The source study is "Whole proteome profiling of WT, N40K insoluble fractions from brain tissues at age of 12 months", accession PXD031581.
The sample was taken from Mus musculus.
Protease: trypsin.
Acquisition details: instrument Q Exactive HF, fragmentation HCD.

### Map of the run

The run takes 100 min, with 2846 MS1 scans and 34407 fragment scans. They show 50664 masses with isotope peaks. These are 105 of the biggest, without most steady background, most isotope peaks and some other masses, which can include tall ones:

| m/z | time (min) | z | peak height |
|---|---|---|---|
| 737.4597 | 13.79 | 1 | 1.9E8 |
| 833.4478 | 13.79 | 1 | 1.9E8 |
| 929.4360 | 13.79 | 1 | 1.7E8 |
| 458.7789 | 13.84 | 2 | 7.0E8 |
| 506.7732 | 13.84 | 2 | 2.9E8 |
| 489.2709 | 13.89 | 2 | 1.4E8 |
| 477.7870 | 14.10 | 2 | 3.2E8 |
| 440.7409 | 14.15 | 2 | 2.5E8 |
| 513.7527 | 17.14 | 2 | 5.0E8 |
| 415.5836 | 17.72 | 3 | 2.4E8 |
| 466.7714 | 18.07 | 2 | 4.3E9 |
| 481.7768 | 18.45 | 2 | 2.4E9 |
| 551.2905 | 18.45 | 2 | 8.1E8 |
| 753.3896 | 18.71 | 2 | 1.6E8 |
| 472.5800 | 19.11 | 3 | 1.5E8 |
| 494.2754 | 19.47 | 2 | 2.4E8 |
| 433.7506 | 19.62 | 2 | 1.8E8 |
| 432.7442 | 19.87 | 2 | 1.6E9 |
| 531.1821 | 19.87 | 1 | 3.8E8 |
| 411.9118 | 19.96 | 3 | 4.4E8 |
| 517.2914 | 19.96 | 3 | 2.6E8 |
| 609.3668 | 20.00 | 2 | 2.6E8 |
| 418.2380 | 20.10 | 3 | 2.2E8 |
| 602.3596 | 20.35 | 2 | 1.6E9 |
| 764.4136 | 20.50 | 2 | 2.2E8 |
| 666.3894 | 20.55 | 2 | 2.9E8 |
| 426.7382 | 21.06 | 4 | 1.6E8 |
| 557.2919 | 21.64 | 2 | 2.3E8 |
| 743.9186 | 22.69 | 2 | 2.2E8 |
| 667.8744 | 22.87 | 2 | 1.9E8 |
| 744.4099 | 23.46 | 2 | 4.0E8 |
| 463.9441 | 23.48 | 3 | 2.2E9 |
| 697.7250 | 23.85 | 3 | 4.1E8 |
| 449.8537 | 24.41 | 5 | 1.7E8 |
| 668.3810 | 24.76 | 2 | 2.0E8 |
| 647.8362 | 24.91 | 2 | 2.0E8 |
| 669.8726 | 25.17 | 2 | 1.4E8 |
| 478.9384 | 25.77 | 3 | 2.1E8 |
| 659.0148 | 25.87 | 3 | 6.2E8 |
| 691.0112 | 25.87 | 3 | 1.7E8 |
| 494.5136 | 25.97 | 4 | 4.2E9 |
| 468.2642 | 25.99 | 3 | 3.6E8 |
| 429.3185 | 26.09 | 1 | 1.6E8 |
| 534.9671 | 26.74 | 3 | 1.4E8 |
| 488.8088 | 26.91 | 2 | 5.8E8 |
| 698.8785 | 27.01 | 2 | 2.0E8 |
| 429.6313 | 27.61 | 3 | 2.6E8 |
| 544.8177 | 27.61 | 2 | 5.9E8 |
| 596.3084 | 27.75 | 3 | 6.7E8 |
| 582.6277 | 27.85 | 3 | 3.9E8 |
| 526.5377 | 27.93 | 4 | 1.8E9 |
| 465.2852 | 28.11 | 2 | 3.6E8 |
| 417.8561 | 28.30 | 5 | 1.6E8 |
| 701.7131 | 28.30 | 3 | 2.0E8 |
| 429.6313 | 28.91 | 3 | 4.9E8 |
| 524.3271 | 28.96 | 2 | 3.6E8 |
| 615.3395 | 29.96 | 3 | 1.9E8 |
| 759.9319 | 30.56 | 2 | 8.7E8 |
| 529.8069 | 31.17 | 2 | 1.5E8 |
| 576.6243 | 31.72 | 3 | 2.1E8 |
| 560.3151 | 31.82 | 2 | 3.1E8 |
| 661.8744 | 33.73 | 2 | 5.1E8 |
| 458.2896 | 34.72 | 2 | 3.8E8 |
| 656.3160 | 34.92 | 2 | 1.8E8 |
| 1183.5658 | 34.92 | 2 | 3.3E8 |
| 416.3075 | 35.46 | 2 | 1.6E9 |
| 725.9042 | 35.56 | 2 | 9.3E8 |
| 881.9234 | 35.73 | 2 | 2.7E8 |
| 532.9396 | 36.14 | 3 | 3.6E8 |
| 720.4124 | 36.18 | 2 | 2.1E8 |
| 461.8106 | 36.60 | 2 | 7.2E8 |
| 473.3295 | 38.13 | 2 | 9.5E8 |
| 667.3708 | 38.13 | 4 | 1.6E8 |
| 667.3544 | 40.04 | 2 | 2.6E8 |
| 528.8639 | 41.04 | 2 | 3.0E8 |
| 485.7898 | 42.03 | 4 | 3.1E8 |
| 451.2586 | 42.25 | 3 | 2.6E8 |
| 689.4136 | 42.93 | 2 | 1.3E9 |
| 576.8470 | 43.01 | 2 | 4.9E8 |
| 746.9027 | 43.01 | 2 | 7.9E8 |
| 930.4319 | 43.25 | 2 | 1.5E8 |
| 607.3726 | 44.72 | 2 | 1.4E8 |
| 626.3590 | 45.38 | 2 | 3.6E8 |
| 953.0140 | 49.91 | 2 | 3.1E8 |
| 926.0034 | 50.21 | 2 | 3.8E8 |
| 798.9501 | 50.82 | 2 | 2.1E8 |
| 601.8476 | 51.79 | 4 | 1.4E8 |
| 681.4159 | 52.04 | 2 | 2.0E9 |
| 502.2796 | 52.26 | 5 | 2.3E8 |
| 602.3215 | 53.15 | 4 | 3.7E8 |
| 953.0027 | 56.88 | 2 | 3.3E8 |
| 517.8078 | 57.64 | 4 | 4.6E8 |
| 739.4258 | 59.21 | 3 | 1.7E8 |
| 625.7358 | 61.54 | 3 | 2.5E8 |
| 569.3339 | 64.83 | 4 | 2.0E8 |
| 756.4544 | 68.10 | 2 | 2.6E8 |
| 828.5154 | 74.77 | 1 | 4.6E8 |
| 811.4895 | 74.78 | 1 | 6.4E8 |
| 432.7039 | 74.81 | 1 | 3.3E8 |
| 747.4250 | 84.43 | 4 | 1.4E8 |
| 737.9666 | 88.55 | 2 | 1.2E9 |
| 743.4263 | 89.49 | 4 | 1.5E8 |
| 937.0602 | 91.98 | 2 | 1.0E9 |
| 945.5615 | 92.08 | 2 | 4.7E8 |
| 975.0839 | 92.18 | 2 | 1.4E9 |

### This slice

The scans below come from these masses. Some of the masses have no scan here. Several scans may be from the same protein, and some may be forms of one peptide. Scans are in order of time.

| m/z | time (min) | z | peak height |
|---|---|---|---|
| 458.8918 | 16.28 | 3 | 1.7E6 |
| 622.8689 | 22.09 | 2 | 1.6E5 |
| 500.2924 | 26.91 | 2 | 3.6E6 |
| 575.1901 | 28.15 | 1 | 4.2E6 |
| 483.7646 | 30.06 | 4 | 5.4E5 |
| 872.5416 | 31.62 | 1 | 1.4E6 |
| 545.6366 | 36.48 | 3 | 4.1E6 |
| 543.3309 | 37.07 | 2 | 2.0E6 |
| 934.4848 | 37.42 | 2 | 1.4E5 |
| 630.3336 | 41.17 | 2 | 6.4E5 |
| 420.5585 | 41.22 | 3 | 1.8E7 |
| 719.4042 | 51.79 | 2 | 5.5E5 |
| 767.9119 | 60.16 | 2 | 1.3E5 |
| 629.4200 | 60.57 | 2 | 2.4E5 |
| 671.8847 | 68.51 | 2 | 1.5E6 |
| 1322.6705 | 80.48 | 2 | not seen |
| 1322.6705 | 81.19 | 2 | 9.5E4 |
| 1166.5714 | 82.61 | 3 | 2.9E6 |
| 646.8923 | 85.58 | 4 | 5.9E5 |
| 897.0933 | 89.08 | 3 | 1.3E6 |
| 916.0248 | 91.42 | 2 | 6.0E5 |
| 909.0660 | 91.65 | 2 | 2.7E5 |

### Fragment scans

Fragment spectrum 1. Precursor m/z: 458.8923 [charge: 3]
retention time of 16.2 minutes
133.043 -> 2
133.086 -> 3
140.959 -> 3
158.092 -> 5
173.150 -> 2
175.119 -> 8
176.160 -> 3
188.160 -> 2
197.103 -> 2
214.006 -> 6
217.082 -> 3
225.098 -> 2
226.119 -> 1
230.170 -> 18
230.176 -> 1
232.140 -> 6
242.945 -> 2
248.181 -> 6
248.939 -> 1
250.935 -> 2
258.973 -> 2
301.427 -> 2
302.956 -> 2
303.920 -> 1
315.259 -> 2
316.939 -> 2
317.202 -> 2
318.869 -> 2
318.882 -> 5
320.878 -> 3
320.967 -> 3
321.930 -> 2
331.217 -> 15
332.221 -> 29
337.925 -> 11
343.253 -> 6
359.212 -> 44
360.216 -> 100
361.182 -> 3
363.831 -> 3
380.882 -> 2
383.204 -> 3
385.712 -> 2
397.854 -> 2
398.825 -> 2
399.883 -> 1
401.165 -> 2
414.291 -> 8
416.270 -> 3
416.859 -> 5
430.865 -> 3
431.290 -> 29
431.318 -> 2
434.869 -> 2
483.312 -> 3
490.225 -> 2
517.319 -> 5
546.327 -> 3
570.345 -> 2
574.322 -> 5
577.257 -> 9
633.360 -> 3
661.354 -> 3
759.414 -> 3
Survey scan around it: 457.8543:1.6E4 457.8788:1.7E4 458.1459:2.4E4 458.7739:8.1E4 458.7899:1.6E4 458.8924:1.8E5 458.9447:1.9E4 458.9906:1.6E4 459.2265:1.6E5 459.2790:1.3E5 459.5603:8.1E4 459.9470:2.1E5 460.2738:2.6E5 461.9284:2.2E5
Interpreted peaks:
y1 +R 175.119
y2 +G 232.140
y3 +E 361.182
y4 +E 490.225
y5 +S 577.257
b1 +(+229.16)-L 343.253
b2 +A 414.291
b3 +C(+57.02) 574.322
b4 +S 661.354
y1-NH3 158.092
a1 315.259
a3 546.327
a4 633.360
imm(C(cam)) 133.043
whole tag 230.170
Peptide: (+229.16)-LAC(+57.02)SHSEEGR
ID confidence: high
From: Neuron-specific vesicular protein calcyon (Caly, Q9DCA7)

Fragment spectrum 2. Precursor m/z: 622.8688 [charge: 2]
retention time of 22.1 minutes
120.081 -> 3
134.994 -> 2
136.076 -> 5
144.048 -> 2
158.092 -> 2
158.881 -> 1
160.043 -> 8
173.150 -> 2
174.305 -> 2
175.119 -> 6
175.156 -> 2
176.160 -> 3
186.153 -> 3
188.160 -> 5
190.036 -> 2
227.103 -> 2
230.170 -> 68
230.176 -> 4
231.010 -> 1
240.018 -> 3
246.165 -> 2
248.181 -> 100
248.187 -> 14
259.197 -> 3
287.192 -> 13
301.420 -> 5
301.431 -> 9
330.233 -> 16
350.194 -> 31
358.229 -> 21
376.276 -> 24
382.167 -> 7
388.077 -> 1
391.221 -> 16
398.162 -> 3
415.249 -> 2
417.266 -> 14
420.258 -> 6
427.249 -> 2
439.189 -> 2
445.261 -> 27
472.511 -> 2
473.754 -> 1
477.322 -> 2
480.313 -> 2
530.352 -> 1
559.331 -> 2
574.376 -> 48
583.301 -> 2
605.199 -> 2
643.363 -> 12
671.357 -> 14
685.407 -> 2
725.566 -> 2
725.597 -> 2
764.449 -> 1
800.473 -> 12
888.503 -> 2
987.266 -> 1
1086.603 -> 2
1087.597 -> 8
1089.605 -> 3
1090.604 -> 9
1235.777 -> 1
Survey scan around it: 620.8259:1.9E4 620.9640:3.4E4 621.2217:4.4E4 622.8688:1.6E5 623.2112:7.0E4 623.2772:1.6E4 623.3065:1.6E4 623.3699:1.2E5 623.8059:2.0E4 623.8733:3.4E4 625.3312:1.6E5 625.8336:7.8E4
Interpreted peaks:
y1 +K(+229.16) 376.276
y2 +T 477.322
y3 +P 574.376
y5 +PE 800.473
b1 +(+229.16)-G 287.192
b2 +A 358.229
b3 +S 445.261
b5 +PE 671.357
y4-H2O 685.407
b3-H2O 427.249
a1 259.197
a2 330.233
a3 417.266
a5 643.363
whole tag 230.170
Peptide: (+229.16)-GASPEPTK(+229.16)
ID confidence: very high
From: Actin filament-associated protein 1-like 1 (Afap1l1, Q8BZI0)

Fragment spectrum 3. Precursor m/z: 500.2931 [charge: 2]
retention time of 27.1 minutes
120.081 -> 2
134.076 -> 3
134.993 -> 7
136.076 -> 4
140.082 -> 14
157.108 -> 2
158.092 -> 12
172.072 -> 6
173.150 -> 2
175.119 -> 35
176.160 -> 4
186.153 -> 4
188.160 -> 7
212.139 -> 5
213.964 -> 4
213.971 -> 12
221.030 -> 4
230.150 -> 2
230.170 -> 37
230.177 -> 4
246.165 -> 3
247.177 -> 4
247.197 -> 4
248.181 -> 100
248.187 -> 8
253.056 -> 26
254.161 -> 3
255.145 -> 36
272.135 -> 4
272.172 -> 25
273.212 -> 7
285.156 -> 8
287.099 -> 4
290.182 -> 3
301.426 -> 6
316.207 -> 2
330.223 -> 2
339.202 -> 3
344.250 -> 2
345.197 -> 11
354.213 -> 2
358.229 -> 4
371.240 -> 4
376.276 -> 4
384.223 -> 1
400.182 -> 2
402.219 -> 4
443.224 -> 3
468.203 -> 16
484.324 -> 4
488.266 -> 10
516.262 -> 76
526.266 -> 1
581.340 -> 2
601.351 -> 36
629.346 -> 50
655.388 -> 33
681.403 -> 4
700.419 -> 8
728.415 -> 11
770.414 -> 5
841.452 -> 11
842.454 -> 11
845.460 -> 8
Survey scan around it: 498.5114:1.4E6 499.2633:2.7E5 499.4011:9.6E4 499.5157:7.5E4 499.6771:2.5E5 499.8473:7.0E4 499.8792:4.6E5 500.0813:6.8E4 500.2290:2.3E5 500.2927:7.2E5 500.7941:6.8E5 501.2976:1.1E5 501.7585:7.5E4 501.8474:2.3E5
Interpreted peaks:
y1 +R 175.119
y2 +P 272.172
y3 +V 371.240
y4 +L 484.324
y6 +GN 655.388
b1 +(+229.16)-D 345.197
b2 +G 402.219
b3 +N 516.262
b4 +L 629.346
b5 +V 728.415
y1-H2O 157.108
y1-NH3 158.092
y2-H2O 254.161
y2-NH3 255.145
y3-NH3 354.213
y5-NH3 581.340
a3 488.266
a4 601.351
a5 700.419
int. GN 172.072
int. GNL 285.156
int. GNLV 384.223
whole tag 230.170
Peptide: (+229.16)-DGNLVPR
ID confidence: very high
From: Isoform 8 of Kalirin (Kalrn, A2CG49-8) (or a close relative)

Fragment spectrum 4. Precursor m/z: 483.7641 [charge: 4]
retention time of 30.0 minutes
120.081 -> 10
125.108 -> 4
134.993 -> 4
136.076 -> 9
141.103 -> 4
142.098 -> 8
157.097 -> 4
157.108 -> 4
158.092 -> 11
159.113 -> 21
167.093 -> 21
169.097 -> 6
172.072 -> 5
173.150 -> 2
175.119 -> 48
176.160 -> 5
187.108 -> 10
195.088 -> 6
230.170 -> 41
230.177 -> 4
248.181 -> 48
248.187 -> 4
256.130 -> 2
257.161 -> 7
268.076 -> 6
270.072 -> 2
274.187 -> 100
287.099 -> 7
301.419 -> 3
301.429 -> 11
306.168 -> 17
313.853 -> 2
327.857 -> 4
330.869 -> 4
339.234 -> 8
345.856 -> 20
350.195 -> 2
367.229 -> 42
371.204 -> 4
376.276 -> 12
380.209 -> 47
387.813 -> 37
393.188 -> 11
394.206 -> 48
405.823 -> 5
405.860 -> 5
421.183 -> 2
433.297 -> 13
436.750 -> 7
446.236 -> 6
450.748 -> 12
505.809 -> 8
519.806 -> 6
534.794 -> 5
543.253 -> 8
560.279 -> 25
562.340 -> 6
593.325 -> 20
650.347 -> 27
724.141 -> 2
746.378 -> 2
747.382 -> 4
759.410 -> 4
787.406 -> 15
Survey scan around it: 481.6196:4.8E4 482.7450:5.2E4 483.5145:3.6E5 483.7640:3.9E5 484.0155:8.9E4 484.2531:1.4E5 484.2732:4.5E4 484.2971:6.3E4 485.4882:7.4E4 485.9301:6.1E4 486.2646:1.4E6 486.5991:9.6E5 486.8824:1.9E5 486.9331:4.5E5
Interpreted peaks:
y1 +R 175.119
y2 +V 274.187
y4 +GD 446.236
y5 +N 560.279
y7 +SV 746.378
b1 +(+229.16)-H 367.229
b3 +PE 593.325
b4 +G 650.347
b5 +H 787.406
b5++ 394.206
b6++ +I 450.748
y1-H2O 157.108
y1-NH3 158.092
y2-NH3 257.161
y3-H2O 371.204
y5-NH3 543.253
b8-H2O++ 534.794
a1 339.234
a5 759.410
int. VS-CO 159.113
int. GH-CO 167.093
int. VS-H2O 169.097
int. NG 172.072
int. VS 187.108
int. GH 195.088
int. NGD 287.099
int. PEGH 421.183
whole tag 230.170
y7 M+1 747.382
Peptide: (+229.16)-HPEGHIVSVSVNGDVR with an M+1 precursor
ID confidence: very high
From: Regulatory-associated protein of mTOR (Rptor, Q8K4Q0)

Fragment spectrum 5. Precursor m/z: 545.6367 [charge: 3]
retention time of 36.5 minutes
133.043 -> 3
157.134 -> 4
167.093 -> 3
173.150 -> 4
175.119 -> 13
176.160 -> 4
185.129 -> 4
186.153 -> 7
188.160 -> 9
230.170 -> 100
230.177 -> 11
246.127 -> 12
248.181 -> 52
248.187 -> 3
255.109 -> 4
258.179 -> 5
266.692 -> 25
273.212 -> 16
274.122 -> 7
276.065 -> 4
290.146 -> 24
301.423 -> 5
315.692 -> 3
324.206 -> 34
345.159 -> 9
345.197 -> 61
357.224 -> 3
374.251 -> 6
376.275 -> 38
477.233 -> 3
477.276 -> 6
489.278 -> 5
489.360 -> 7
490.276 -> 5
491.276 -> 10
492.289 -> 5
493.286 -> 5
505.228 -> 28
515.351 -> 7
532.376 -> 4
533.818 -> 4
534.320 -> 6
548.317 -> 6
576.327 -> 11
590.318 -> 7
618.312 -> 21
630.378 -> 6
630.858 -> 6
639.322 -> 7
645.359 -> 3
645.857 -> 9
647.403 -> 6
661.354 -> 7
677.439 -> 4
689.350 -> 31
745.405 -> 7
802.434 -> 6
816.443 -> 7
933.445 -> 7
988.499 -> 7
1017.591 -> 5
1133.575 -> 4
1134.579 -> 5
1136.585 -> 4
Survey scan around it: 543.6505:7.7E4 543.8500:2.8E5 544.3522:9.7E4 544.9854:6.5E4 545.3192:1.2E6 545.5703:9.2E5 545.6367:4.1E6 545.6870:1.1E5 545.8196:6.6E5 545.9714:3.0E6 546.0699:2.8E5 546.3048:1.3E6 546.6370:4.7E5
Interpreted peaks:
y1 +K(+229.16) 376.275
y2 +R 532.376
y2++ 266.692
y3 +D 647.403
y3++ 324.206
y7 1017.591
y9++ +C(+57.02)L 645.857
b1 +(+229.16)-N(+0.98) 345.197
b2 +C(+57.02) 505.228
b3 +L 618.312
b4 +A 689.350
b5 +L 802.434
b7 +AD 988.499
y2-NH3 515.351
y2-NH3++ 258.179
y3-NH3 630.378
y3-NH3++ 315.692
y4-NH3 745.405
y5-NH3 816.443
a2 477.233
a3 590.318
a4 661.354
int. LA-CO 157.134
int. LA 185.129
int. C(+57.02)L-CO 246.127
int. C(+57.02)L 274.122
int. C(+57.02)LA 345.159
imm(C(cam)) 133.043
whole tag 230.170
Peptide: (+229.16)-N(+0.98)C(+57.02)LALADDRK(+229.16)
ID confidence: very high
From: Core histone macro-H2A.1 (Macroh2a1, Q9QZQ8)

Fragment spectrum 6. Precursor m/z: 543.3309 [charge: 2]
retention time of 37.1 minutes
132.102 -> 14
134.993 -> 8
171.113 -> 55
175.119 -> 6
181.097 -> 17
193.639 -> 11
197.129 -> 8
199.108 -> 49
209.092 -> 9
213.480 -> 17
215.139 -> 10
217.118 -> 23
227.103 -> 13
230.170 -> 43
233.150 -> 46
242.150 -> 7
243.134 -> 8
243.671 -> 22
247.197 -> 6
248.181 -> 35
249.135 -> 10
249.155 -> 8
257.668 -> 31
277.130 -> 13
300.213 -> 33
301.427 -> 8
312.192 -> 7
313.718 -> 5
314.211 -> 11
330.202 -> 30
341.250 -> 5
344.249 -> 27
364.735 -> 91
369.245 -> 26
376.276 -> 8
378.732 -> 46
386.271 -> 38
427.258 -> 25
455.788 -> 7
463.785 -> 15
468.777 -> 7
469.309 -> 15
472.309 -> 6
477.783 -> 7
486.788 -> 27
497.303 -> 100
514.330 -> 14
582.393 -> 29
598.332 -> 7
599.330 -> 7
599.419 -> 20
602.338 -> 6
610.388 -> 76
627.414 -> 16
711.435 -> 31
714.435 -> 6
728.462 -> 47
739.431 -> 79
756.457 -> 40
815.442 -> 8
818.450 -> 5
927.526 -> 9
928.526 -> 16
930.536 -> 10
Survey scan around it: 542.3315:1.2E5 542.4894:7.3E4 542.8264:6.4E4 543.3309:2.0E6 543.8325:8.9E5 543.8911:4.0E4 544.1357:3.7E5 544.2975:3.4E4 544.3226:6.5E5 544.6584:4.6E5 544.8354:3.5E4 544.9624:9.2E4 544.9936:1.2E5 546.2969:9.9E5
Interpreted peaks:
y1 +L 132.102
y2 +T 233.150
y3 +P 330.202
b1 +(+229.16)-R 386.271
b2 +Q 514.330
b3 +L 627.414
b4 +E 756.457
b4++ 378.732
b5++ +P 427.258
b6++ +T 477.783
y2-H2O 215.139
y3-H2O 312.192
b2-NH3 497.303
b3-NH3 610.388
b4-NH3 739.431
b6-H2O++ 468.777
a3 599.419
a4 728.462
int. PT-CO 171.113
int. PT-H2O 181.097
int. PT 199.108
int. EP-H2O 209.092
int. EP 227.103
int. QL 242.150
int. LE 243.134
whole tag 230.170
Peptide: (+229.16)-RQLEPTL
ID confidence: very high
From: Charged multivesicular body protein 7 (Chmp7, Q8R1T1)

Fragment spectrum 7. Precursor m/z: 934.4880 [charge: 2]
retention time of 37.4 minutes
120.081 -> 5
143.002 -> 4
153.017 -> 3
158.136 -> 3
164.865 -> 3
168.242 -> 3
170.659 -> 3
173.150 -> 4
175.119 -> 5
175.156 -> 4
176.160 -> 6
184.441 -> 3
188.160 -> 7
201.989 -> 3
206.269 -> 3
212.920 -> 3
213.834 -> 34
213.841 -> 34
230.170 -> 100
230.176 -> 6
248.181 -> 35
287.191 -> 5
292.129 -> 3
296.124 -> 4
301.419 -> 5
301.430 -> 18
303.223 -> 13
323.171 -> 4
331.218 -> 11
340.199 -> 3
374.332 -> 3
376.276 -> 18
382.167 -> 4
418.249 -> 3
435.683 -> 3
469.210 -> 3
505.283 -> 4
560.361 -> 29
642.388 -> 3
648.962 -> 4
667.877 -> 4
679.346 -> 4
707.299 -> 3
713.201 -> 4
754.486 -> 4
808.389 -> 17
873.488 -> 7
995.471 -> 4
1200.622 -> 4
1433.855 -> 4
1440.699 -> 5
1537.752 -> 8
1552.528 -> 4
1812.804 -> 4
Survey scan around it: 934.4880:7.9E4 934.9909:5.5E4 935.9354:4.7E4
Interpreted peaks:
y1 +K(+229.16) 376.276
y3 +PS 560.361
y6 +PSE 873.488
b1 +(+229.16)-T 331.218
b2 +S 418.249
b3 +S 505.283
b5 +SS 679.346
b6 +E 808.389
a1 303.223
whole tag 230.170
Peptide: (+229.16)-TSSSSEWPSEPSK(+229.16) with an M+1 precursor
ID confidence: high
From: Rho guanine nucleotide exchange factor TIAM2 (Tiam2, Q6ZPF3)

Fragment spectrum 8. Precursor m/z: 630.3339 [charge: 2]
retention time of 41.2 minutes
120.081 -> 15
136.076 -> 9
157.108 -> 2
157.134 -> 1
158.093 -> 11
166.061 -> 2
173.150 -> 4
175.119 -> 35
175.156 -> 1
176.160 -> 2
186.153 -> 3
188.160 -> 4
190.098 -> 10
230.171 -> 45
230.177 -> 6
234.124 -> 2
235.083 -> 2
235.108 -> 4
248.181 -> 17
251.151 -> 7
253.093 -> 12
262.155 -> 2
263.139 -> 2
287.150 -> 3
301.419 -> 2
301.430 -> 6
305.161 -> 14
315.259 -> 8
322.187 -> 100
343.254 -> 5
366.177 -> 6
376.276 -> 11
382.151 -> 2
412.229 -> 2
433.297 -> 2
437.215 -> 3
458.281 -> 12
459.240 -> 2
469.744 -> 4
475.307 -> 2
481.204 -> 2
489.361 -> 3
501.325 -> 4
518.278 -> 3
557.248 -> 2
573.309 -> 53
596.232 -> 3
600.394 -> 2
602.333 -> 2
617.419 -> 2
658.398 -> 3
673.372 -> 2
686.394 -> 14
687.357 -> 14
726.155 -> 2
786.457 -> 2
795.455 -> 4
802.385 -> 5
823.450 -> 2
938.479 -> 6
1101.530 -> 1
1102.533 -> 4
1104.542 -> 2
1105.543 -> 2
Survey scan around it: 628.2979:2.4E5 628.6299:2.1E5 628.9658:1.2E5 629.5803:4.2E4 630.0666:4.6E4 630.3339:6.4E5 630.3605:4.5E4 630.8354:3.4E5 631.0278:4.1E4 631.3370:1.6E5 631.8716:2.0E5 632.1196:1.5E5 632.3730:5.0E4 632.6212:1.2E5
Interpreted peaks:
y1 +R 175.119
y2 +F 322.187
y3 +D 437.215
y5 +LH 687.357
y6 +D 802.385
b1 +(+229.16)-I 343.254
b2 +D 458.281
b3 +D 573.309
b4 +L 686.394
b5 +H 823.450
b5++ 412.229
b6 +D 938.479
b6++ 469.744
y1-H2O 157.108
y1-NH3 158.093
y2-NH3 305.161
y4-NH3 557.248
a1 315.259
a4 658.398
a5 795.455
int. LH 251.151
int. HD 253.093
int. DLH 366.177
int. DDLH 481.204
imm(F) 120.081
whole tag 230.171
Peptide: (+229.16)-IDDLHDFR
ID confidence: very high
From: Homer protein homolog 2 (Homer2, Q9QWW1)

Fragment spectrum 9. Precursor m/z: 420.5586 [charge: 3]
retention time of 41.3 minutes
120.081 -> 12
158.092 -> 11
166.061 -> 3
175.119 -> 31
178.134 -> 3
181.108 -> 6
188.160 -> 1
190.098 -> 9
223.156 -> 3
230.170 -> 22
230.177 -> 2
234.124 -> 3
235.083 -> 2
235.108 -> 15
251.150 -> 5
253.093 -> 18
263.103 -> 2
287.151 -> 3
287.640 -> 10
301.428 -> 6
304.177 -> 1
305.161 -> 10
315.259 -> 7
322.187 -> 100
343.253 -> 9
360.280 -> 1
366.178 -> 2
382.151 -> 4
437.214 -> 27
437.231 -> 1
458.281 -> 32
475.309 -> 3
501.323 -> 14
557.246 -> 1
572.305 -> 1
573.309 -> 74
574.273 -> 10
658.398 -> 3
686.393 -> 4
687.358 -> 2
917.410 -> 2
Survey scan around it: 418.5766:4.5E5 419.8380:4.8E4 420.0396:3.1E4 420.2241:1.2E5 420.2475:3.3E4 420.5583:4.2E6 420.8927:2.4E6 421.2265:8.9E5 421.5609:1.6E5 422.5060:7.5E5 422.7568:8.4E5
Same neutral mass as scan 8, in a different charge state and at about the same time. Recurring here: scan 8's b1, b2, b3, b4, y1, y2, y3 and y5.
Interpreted peaks:
y1 +R 175.119
y2 +F 322.187
y3 +D 437.214
y4 +H 574.273
y4++ 287.640
y5 +L 687.358
y7 +DD 917.410
b1 +(+229.16)-I 343.253
b2 +D 458.281
b3 +D 573.309
b4 +L 686.393
y1-NH3 158.092
y2-H2O 304.177
y2-NH3 305.161
y4-NH3 557.246
a1 315.259
a4 658.398
int. LH-CO 223.156
int. DF-CO 235.108
int. LH 251.150
int. HD 253.093
int. DF 263.103
int. DLH 366.178
imm(F) 120.081
whole tag 230.170
Peptide: (+229.16)-IDDLHDFR
ID confidence: very high
From: Homer protein homolog 2 (Homer2, Q9QWW1)

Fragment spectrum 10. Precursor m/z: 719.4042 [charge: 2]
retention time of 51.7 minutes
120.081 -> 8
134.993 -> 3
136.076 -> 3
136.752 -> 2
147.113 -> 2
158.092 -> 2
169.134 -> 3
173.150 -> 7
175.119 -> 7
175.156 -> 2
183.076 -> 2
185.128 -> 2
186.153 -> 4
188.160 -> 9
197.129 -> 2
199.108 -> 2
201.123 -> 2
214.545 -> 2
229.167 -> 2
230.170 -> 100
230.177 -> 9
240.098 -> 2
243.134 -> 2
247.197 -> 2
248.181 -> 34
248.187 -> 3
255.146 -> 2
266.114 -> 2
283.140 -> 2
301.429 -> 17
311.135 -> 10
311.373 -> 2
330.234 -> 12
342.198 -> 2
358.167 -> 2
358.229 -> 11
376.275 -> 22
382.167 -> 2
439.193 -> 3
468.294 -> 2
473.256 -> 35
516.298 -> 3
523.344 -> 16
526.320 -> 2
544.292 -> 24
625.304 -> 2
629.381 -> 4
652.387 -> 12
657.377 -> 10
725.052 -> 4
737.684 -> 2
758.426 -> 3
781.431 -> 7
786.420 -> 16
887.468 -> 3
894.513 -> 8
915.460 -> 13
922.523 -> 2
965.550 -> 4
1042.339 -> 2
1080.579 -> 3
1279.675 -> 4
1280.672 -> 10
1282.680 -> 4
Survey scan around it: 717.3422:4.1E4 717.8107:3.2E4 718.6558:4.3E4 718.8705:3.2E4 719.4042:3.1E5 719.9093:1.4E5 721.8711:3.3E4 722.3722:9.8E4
Interpreted peaks:
y1 +K(+229.16) 376.275
y2 +F 523.344
y3 +E 652.387
y4 +E 781.431
y5 +L 894.513
y6 +A 965.550
y7 +D 1080.579
b1 +(+229.16)-Q 358.229
b2 +D 473.256
b3 +A 544.292
b4 +L 657.377
b5 +E 786.420
b6 +E 915.460
a1 330.234
a3 516.298
a4 629.381
a5 758.426
a6 887.468
int. AL 185.128
int. LE 243.134
imm(F) 120.081
whole tag 230.170
Peptide: (+229.16)-QDALEEFK(+229.16)
ID confidence: very high
From: Phospholipid-transporting ATPase ABCA3 (Abca3, Q8R420)

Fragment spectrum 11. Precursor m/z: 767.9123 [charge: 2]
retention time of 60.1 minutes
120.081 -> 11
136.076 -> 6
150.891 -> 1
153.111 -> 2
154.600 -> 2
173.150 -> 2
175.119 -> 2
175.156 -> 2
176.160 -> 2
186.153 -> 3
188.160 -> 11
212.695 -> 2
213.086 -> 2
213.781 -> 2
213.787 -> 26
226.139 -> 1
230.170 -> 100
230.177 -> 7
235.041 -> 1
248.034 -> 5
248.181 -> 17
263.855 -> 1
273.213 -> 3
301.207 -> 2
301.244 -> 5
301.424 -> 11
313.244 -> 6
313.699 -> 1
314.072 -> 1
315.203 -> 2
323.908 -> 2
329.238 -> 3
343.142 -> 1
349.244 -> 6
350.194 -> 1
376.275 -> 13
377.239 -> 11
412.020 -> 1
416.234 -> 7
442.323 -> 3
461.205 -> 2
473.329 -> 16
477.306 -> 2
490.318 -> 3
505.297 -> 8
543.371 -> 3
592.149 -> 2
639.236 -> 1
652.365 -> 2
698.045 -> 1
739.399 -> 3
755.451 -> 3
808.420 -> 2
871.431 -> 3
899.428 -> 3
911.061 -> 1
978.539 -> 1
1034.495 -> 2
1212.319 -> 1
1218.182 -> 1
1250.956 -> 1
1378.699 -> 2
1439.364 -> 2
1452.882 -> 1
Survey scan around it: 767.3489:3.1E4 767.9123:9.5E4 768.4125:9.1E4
Interpreted peaks:
y1 +K(+229.16) 376.275
y2 +P 473.329
b1 +(+229.16)-F 377.239
b2 +Q 505.297
b3 +F 652.365
b4 +S 739.399
b5 +C(+57.02) 899.428
a1 349.244
a2 477.306
a5 871.431
imm(F) 120.081
imm(Y) 136.076
whole tag 230.170
Peptide: (+229.16)-FQFSC(+57.02)YPK(+229.16)
ID confidence: very high
From: Leucine-zipper-like transcriptional regulator 1 (Lztr1, Q9CQ33)

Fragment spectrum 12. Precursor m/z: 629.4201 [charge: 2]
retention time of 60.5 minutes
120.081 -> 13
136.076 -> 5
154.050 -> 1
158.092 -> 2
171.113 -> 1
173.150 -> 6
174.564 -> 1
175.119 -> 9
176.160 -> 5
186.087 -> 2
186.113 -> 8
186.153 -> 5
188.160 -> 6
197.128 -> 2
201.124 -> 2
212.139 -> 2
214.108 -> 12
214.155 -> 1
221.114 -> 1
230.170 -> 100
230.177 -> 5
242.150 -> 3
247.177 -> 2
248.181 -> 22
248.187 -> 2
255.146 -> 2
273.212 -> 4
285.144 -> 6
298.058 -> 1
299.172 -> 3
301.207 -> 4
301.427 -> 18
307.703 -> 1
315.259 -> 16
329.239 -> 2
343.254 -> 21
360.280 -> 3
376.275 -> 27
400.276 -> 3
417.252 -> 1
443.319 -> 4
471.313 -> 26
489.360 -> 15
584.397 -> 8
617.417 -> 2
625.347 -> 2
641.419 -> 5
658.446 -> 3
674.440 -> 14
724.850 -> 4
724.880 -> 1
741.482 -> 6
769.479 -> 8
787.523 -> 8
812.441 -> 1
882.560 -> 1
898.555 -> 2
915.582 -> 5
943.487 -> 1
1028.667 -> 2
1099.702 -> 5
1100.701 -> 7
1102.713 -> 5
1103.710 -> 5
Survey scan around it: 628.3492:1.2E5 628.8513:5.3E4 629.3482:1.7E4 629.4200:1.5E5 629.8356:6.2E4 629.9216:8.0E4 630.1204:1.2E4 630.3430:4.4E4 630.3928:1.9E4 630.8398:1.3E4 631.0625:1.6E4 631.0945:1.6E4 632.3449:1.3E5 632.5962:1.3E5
Interpreted peaks:
y1 +K(+229.16) 376.275
y2 +L 489.360
y3 +Q 617.417
y4 +G 674.440
y5 +L 787.523
y6 +Q 915.582
b1 +(+229.16)-L 343.254
b2 +Q 471.313
b3 +L 584.397
b4 +G 641.419
b5 +Q 769.479
b6 +L 882.560
y6-NH3 898.555
a1 315.259
a2 443.319
a5 741.482
int. QLG 299.172
whole tag 230.170
Peptide: (+229.16)-LQLGQLK(+229.16)
ID confidence: very high
From: Leucine-zipper-like transcriptional regulator 1 (Lztr1, Q9CQ33)

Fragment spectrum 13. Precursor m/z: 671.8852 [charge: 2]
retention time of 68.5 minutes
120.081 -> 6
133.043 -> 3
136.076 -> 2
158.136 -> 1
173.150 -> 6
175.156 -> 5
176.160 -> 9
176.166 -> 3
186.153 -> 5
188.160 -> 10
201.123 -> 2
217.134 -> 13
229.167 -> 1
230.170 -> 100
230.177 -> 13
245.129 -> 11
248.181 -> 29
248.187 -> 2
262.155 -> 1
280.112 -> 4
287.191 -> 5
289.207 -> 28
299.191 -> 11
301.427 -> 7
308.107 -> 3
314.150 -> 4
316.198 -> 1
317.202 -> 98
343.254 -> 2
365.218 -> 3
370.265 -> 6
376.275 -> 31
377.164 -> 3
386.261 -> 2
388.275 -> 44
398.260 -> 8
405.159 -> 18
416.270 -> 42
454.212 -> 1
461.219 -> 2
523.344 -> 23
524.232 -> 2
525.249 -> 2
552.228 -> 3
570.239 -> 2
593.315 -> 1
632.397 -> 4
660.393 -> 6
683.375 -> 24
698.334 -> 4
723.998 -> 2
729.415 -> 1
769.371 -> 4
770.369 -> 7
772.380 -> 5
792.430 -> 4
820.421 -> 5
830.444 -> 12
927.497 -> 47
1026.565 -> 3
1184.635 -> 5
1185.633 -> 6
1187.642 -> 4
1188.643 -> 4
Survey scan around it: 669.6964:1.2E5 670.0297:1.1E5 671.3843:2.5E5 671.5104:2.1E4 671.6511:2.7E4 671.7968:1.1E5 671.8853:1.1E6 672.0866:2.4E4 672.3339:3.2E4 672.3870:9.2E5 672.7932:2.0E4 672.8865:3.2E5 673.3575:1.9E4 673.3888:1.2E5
Interpreted peaks:
y1 +K(+229.16) 376.275
y2 +F 523.344
y3 +C(+57.02) 683.375
y4 +F 830.444
y5 +P 927.497
y6 +V 1026.565
b1 +(+229.16)-S 317.202
b2 +V 416.270
b4 +PF 660.393
b5 +C(+57.02) 820.421
b2-H2O 398.260
a1 289.207
a2 388.275
a4 632.397
a5 792.430
int. PF-CO 217.134
int. PF 245.129
int. FC(+57.02)-CO 280.112
int. FC(+57.02) 308.107
int. PFC(+57.02) 405.159
int. PFC(+57.02)F 552.228
imm(F) 120.081
imm(C(cam)) 133.043
whole tag 230.170
Peptide: (+229.16)-SVPFC(+57.02)FK(+229.16)
ID confidence: very high
From: Ankyrin repeat and sterile alpha motif domain containing 1B (Anks1b, E9QPP6)

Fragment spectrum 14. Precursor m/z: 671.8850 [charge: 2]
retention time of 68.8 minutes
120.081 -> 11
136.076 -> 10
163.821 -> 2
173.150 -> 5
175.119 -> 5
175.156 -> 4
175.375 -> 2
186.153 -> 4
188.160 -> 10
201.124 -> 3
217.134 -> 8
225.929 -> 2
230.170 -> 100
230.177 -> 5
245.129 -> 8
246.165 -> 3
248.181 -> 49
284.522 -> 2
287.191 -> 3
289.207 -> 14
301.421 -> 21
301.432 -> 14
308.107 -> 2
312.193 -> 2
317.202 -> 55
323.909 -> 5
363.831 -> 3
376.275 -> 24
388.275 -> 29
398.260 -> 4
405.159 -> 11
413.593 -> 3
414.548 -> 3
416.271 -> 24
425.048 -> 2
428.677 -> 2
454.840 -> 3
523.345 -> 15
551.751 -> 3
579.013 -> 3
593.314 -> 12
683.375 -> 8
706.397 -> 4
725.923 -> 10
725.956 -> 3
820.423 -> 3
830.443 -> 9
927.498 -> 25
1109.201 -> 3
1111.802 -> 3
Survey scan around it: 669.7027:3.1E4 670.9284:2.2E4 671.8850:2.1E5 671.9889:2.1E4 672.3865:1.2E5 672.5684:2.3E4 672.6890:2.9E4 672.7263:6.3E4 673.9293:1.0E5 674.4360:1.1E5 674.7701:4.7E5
The same precursor as scan 13 and at about the same time. The peaks in common include that scan's b1, b2, b5, y1, y2, y3, y4 and y5.
Interpreted peaks:
y1 +K(+229.16) 376.275
y2 +F 523.345
y3 +C(+57.02) 683.375
y4 +F 830.443
y5 +P 927.498
b1 +(+229.16)-S 317.202
b2 +V 416.271
b5 +PFC(+57.02) 820.423
b2-H2O 398.260
a1 289.207
a2 388.275
int. PFC(+57.02) 405.159
imm(F) 120.081
whole tag 230.170
Peptide: (+229.16)-SVPFC(+57.02)FK(+229.16)
ID confidence: very high
From: Ankyrin repeat and sterile alpha motif domain containing 1B (Anks1b, E9QPP6)

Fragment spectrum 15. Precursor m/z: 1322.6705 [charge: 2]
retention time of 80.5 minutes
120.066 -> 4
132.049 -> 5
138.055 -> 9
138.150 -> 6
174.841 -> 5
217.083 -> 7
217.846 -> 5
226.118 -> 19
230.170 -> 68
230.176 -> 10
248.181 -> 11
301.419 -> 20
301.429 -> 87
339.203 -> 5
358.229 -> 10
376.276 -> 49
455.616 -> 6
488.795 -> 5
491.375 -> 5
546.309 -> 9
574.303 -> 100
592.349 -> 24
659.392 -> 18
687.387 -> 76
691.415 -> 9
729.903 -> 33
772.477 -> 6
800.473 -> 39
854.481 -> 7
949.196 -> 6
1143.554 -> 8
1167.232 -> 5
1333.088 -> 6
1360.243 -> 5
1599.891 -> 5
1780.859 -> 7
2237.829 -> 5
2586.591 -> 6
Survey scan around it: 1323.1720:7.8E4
Interpreted peaks:
y1 +K(+229.16) 376.276
y3 +SE 592.349
y4 +V 691.415
y5 +Y 854.481
y7 +C(+57.02)E 1143.554
b1 +(+229.16)-Q 358.229
b3 +SE 574.303
b4 +I 687.387
b5 +I 800.473
y13-CH4SO 1780.859
a3 546.309
a4 659.392
a5 772.477
int. SE 217.083
int. PQ 226.118
int. IPQ 339.203
whole tag 230.170
Peptide: (+229.16)-QSEIIPQLM(+15.99)SEC(+57.02)EYVSEK(+229.16)
ID confidence: very high
From: Homer protein homolog 2 (Homer2, Q9QWW1)

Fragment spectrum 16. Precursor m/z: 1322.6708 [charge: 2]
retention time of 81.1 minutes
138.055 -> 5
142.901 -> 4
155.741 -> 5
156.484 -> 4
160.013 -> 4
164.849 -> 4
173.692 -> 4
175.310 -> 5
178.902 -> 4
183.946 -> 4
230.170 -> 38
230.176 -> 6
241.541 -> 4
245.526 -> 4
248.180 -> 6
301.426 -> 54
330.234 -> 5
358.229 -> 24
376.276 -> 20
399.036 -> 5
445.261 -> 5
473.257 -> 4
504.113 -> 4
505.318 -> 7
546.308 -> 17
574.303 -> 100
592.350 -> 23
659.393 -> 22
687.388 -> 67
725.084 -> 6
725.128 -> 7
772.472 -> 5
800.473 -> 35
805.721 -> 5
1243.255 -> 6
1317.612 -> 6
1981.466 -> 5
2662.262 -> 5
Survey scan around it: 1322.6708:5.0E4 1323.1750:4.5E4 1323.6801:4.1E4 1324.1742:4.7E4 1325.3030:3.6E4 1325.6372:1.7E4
Same precursor as scan 15. The peaks in common include scan 15's b1, b3, b4, b5, y1 and y3.
Interpreted peaks:
y1 +K(+229.16) 376.276
y2 +E 505.318
y3 +S 592.350
b1 +(+229.16)-Q 358.229
b2 +S 445.261
b3 +E 574.303
b4 +I 687.388
b5 +I 800.473
a1 330.234
a3 546.308
a4 659.393
a5 772.472
whole tag 230.170
Peptide: (+229.16)-QSEIIPQLM(+15.99)SEC(+57.02)EYVSEK(+229.16)
ID confidence: high
From: Homer protein homolog 2 (Homer2, Q9QWW1)

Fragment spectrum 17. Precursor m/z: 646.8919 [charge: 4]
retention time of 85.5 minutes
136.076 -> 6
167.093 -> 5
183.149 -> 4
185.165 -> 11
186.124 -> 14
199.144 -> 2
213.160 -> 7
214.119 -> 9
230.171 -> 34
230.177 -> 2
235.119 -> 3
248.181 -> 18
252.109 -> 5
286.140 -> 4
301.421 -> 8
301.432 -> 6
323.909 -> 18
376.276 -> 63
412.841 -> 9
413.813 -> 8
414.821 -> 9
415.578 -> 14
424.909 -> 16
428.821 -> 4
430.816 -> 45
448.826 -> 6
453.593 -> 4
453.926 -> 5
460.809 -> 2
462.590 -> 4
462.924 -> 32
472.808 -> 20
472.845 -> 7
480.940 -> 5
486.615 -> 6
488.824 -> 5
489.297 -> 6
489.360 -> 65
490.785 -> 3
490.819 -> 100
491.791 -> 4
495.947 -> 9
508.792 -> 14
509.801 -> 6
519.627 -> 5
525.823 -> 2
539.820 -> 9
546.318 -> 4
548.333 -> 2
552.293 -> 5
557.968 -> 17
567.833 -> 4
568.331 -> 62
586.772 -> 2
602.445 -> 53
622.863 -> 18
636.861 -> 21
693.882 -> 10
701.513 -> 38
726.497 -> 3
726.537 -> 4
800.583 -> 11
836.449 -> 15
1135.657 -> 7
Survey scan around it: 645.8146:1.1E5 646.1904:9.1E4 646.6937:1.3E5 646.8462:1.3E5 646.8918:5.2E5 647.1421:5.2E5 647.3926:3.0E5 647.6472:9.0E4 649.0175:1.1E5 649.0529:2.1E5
Interpreted peaks:
y1 +K(+229.16) 376.276
y2 +L 489.360
y3 +I 602.445
y4 +V 701.513
y5 +V 800.583
b5++ 489.297
b6++ +T 539.820
b7 +G 1135.657
b7++ 568.331
b8++ +H 636.861
b8+++ 424.909
b9++ +N 693.882
b9+++ 462.924
b10+++ +V 495.947
b11+++ +A 519.627
b12++ +D 836.449
b12+++ 557.968
y6-NH3++ 448.826
int. LV-CO 185.165
int. NV-CO 186.124
int. VV 199.144
int. LV 213.160
int. NV 214.119
int. HN 252.109
int. VAD 286.140
whole tag 230.171
Peptide: (+229.16)-K(+229.16)GTMTTGHNVADLVVILK(+229.16)
ID confidence: very high
From: Interleukin enhancer-binding factor 2 (Ilf2, Q9CXY6)

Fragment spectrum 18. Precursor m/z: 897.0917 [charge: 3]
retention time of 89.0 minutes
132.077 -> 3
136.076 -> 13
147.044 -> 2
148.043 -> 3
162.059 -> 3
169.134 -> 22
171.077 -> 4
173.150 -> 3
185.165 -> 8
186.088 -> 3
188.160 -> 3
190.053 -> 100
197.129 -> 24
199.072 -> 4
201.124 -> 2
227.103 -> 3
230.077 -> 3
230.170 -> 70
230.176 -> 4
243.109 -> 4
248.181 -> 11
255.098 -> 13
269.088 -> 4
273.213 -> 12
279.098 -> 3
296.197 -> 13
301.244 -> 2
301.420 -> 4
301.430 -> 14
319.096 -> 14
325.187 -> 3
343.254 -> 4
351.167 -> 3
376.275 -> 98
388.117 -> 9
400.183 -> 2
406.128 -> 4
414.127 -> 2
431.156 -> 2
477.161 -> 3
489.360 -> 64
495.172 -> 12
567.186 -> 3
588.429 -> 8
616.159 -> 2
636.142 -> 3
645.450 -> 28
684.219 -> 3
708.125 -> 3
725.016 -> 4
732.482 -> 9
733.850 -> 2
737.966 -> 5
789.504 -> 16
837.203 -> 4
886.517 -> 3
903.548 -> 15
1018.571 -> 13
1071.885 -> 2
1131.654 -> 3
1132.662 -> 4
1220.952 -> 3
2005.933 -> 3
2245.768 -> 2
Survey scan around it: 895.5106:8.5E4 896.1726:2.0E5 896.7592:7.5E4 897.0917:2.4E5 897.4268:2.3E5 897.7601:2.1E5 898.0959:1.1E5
Interpreted peaks:
y1 +K(+229.16) 376.275
y3 +LV 588.429
y4 +G 645.450
y5 +S 732.482
y6 +G 789.504
y7 +N 903.548
y8 +D 1018.571
y7-NH3 886.517
whole tag 230.170
Peptide: (+229.16)-M(+15.99)C(+57.02)DEDETTALVC(+57.02)DNGSGLVK(+229.16) with an M+1 precursor
ID confidence: moderate
Other contenders: (+229.16)-M(+15.99)C(+57.02)DDEETTALVC(+57.02)DNGSGLVK(+229.16) with an M+1 precursor (very low)
More than one peptide fits the precursor and some of the fragments.
From: Actin, alpha skeletal muscle (Acta1, P68134), if the peptide is right

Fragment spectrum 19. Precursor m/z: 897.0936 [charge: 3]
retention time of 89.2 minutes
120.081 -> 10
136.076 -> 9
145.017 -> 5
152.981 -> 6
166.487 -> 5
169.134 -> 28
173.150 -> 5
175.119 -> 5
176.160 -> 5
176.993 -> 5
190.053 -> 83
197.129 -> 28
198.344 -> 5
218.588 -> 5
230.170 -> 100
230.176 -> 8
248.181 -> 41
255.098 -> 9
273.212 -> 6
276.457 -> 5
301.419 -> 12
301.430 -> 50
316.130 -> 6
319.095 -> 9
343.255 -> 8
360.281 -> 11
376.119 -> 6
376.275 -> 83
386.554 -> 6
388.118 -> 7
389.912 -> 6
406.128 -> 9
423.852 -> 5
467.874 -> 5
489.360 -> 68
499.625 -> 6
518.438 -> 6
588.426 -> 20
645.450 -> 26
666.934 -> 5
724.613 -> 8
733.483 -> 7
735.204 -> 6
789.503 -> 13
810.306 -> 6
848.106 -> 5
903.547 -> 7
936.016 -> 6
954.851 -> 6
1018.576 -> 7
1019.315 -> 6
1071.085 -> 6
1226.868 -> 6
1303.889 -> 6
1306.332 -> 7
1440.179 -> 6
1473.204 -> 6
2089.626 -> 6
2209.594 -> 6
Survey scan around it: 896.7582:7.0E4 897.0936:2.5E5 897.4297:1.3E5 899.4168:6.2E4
Interpreted peaks:
y1 +K(+229.16) 376.275
y3 +LV 588.426
y4 +G 645.450
y6 +GS 789.503
y7 +N 903.547
y8 +D 1018.576
whole tag 230.170
Peptide: (+229.16)-M(+15.99)C(+57.02)DEDETTALVC(+57.02)DNGSGLVK(+229.16) with an M+1 precursor
ID confidence: moderate
Other contenders: (+229.16)-M(+15.99)C(+57.02)DDEETTALVC(+57.02)DNGSGLVK(+229.16) with an M+1 precursor (very low)
More than one peptide fits the precursor and some of the fragments.
From: Actin, alpha skeletal muscle (Acta1, P68134), if the peptide is right

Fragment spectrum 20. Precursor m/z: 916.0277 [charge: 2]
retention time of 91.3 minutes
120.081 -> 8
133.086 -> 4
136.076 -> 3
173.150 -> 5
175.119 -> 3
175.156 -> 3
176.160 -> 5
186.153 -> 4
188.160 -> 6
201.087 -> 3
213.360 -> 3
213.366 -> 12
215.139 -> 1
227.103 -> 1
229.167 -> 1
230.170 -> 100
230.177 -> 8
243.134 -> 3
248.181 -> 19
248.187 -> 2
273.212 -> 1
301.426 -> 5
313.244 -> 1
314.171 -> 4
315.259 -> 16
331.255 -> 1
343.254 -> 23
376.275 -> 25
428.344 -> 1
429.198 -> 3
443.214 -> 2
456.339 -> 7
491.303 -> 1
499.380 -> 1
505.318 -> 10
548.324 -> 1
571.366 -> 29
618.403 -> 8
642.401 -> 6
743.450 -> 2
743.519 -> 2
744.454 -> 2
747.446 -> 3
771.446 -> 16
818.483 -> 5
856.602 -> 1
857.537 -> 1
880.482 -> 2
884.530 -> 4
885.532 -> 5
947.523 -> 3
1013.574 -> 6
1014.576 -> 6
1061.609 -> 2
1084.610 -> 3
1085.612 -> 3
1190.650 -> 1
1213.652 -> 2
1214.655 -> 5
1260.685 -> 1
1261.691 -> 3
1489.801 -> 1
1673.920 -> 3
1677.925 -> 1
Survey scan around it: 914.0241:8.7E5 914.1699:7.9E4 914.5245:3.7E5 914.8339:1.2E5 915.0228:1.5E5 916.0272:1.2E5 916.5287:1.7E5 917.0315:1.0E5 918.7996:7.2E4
Interpreted peaks:
y1 +K(+229.16) 376.275
y2 +E 505.318
y3 +L 618.403
y4 +E 747.446
y5 +A 818.483
y6 +E 947.523
y9 +AEL 1260.685
b1 +(+229.16)-I 343.254
b2 +L 456.339
b3 +D 571.366
b4 +A 642.401
b5 +E 771.446
b6 +L 884.530
b7 +E 1013.574
b8 +A 1084.610
b9 +E 1213.652
a1 315.259
a2 428.344
a5 743.450
int. AEL 314.171
int. LDAE 429.198
int. AELE 443.214
whole tag 230.170
b6 M+1 885.532
b7 M+1 1014.576
b8 M+1 1085.612
Peptide: (+229.16)-ILDAELEAELEK(+229.16)
ID confidence: very high
From: Charged multivesicular body protein 7 (Chmp7, Q8R1T1)

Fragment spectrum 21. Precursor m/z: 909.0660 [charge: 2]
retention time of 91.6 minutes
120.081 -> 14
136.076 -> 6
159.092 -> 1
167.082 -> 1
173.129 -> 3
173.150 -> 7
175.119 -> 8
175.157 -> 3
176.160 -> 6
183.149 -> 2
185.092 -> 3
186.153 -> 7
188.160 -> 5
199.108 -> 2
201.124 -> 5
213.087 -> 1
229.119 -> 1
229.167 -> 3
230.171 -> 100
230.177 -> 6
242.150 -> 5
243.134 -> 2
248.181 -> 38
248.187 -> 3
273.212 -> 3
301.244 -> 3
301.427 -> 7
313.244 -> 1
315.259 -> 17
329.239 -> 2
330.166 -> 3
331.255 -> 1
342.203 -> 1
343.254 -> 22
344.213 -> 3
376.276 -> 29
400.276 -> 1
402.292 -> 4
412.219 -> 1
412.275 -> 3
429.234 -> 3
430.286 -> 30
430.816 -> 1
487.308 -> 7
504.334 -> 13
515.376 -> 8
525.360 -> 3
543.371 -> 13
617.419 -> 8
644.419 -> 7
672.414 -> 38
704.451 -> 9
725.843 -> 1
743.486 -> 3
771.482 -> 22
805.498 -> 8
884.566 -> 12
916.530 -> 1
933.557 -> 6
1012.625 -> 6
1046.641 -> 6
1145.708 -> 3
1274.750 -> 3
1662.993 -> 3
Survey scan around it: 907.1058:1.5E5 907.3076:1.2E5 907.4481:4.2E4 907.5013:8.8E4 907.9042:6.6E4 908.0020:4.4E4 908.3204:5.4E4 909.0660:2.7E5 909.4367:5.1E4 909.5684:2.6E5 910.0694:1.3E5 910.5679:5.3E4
Interpreted peaks:
y1 +K(+229.16) 376.276
y2 +Q 504.334
y3 +L 617.419
y4 +S 704.451
y5 +T 805.498
y6 +Q 933.557
y7 +L 1046.641
y8 +V 1145.708
y9 +E 1274.750
b1 +(+229.16)-L 343.254
b2 +S 430.286
b3 +I 543.371
b4 +E 672.414
b5 +V 771.482
b6 +L 884.566
b7 +Q 1012.625
y2-NH3 487.308
y6-NH3 916.530
b2-H2O 412.275
b3-H2O 525.360
a1 315.259
a2 402.292
a3 515.376
a4 644.419
a5 743.486
int. SI-CO 173.129
int. SI 201.124
int. EV 229.119
int. LQ 242.150
int. IE 243.134
int. SIE 330.166
int. IEV 342.203
int. SIEV 429.234
whole tag 230.171
Peptide: (+229.16)-LSIEVLQTSLQK(+229.16)
ID confidence: very high
From: Solute carrier family 22 member 6 (Slc22a6, Q8VC69)

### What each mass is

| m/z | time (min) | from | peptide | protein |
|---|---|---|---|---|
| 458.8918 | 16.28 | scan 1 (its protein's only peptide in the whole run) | (+229.16)-LAC(+57.02)SHSEEGR | Caly (rests on one peptide) |
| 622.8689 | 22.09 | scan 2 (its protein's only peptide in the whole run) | (+229.16)-GASPEPTK(+229.16) | Afap1l1 (rests on one peptide) |
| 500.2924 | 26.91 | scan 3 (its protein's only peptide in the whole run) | (+229.16)-DGNLVPR | Kalrn (or a close relative) (rests on one peptide) |
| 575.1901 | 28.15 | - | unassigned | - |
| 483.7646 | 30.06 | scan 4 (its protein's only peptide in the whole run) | (+229.16)-HPEGHIVSVSVNGDVR with an M+1 precursor | Rptor (rests on one peptide) |
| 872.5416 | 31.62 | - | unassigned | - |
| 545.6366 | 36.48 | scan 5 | (+229.16)-N(+0.98)C(+57.02)LALADDRK(+229.16) | Macroh2a1 |
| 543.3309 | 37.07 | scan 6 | (+229.16)-RQLEPTL | Chmp7 |
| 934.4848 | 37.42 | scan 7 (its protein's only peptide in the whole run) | (+229.16)-TSSSSEWPSEPSK(+229.16) with an M+1 precursor | Tiam2 (rests on one peptide) |
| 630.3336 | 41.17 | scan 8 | (+229.16)-IDDLHDFR | Homer2 |
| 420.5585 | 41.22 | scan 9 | (+229.16)-IDDLHDFR | Homer2 |
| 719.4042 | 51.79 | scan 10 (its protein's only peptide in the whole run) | (+229.16)-QDALEEFK(+229.16) | Abca3 (rests on one peptide) |
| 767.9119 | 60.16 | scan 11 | (+229.16)-FQFSC(+57.02)YPK(+229.16) | Lztr1 |
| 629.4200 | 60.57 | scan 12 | (+229.16)-LQLGQLK(+229.16) | Lztr1 |
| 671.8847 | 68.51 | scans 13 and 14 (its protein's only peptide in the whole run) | (+229.16)-SVPFC(+57.02)FK(+229.16) | Anks1b (rests on one peptide) |
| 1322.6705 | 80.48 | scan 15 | (+229.16)-QSEIIPQLM(+15.99)SEC(+57.02)EYVSEK(+229.16) | Homer2 |
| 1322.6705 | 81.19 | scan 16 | (+229.16)-QSEIIPQLM(+15.99)SEC(+57.02)EYVSEK(+229.16) | Homer2 |
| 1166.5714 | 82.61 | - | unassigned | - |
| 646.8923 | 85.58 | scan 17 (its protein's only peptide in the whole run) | (+229.16)-K(+229.16)GTMTTGHNVADLVVILK(+229.16) | Ilf2 (rests on one peptide) |
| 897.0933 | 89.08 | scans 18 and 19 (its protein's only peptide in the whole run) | (+229.16)-M(+15.99)C(+57.02)DEDETTALVC(+57.02)DNGSGLVK(+229.16) with an M+1 precursor (uncertain) | Acta1, if the peptide is right (rests on one peptide) |
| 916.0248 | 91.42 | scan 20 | (+229.16)-ILDAELEAELEK(+229.16) | Chmp7 |
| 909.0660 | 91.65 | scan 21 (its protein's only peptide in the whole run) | (+229.16)-LSIEVLQTSLQK(+229.16) | Slc22a6 (rests on one peptide) |

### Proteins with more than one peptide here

- Scans 6 and 20: 2 peptides of Charged multivesicular body protein 7 (Chmp7, Q8R1T1). These scans cover residues 417-428 and 445-451 of its 451 residues.
- Scans 8, 9, 15 and 16: 2 peptides of Homer protein homolog 2 (Homer2, Q9QWW1). These scans cover residues 273-290 and 337-344 of its 354 residues.
- Scans 11 and 12: 2 peptides of Leucine-zipper-like transcriptional regulator 1 (Lztr1, Q9CQ33). These scans cover residues 416-423 and 586-592 of its 837 residues.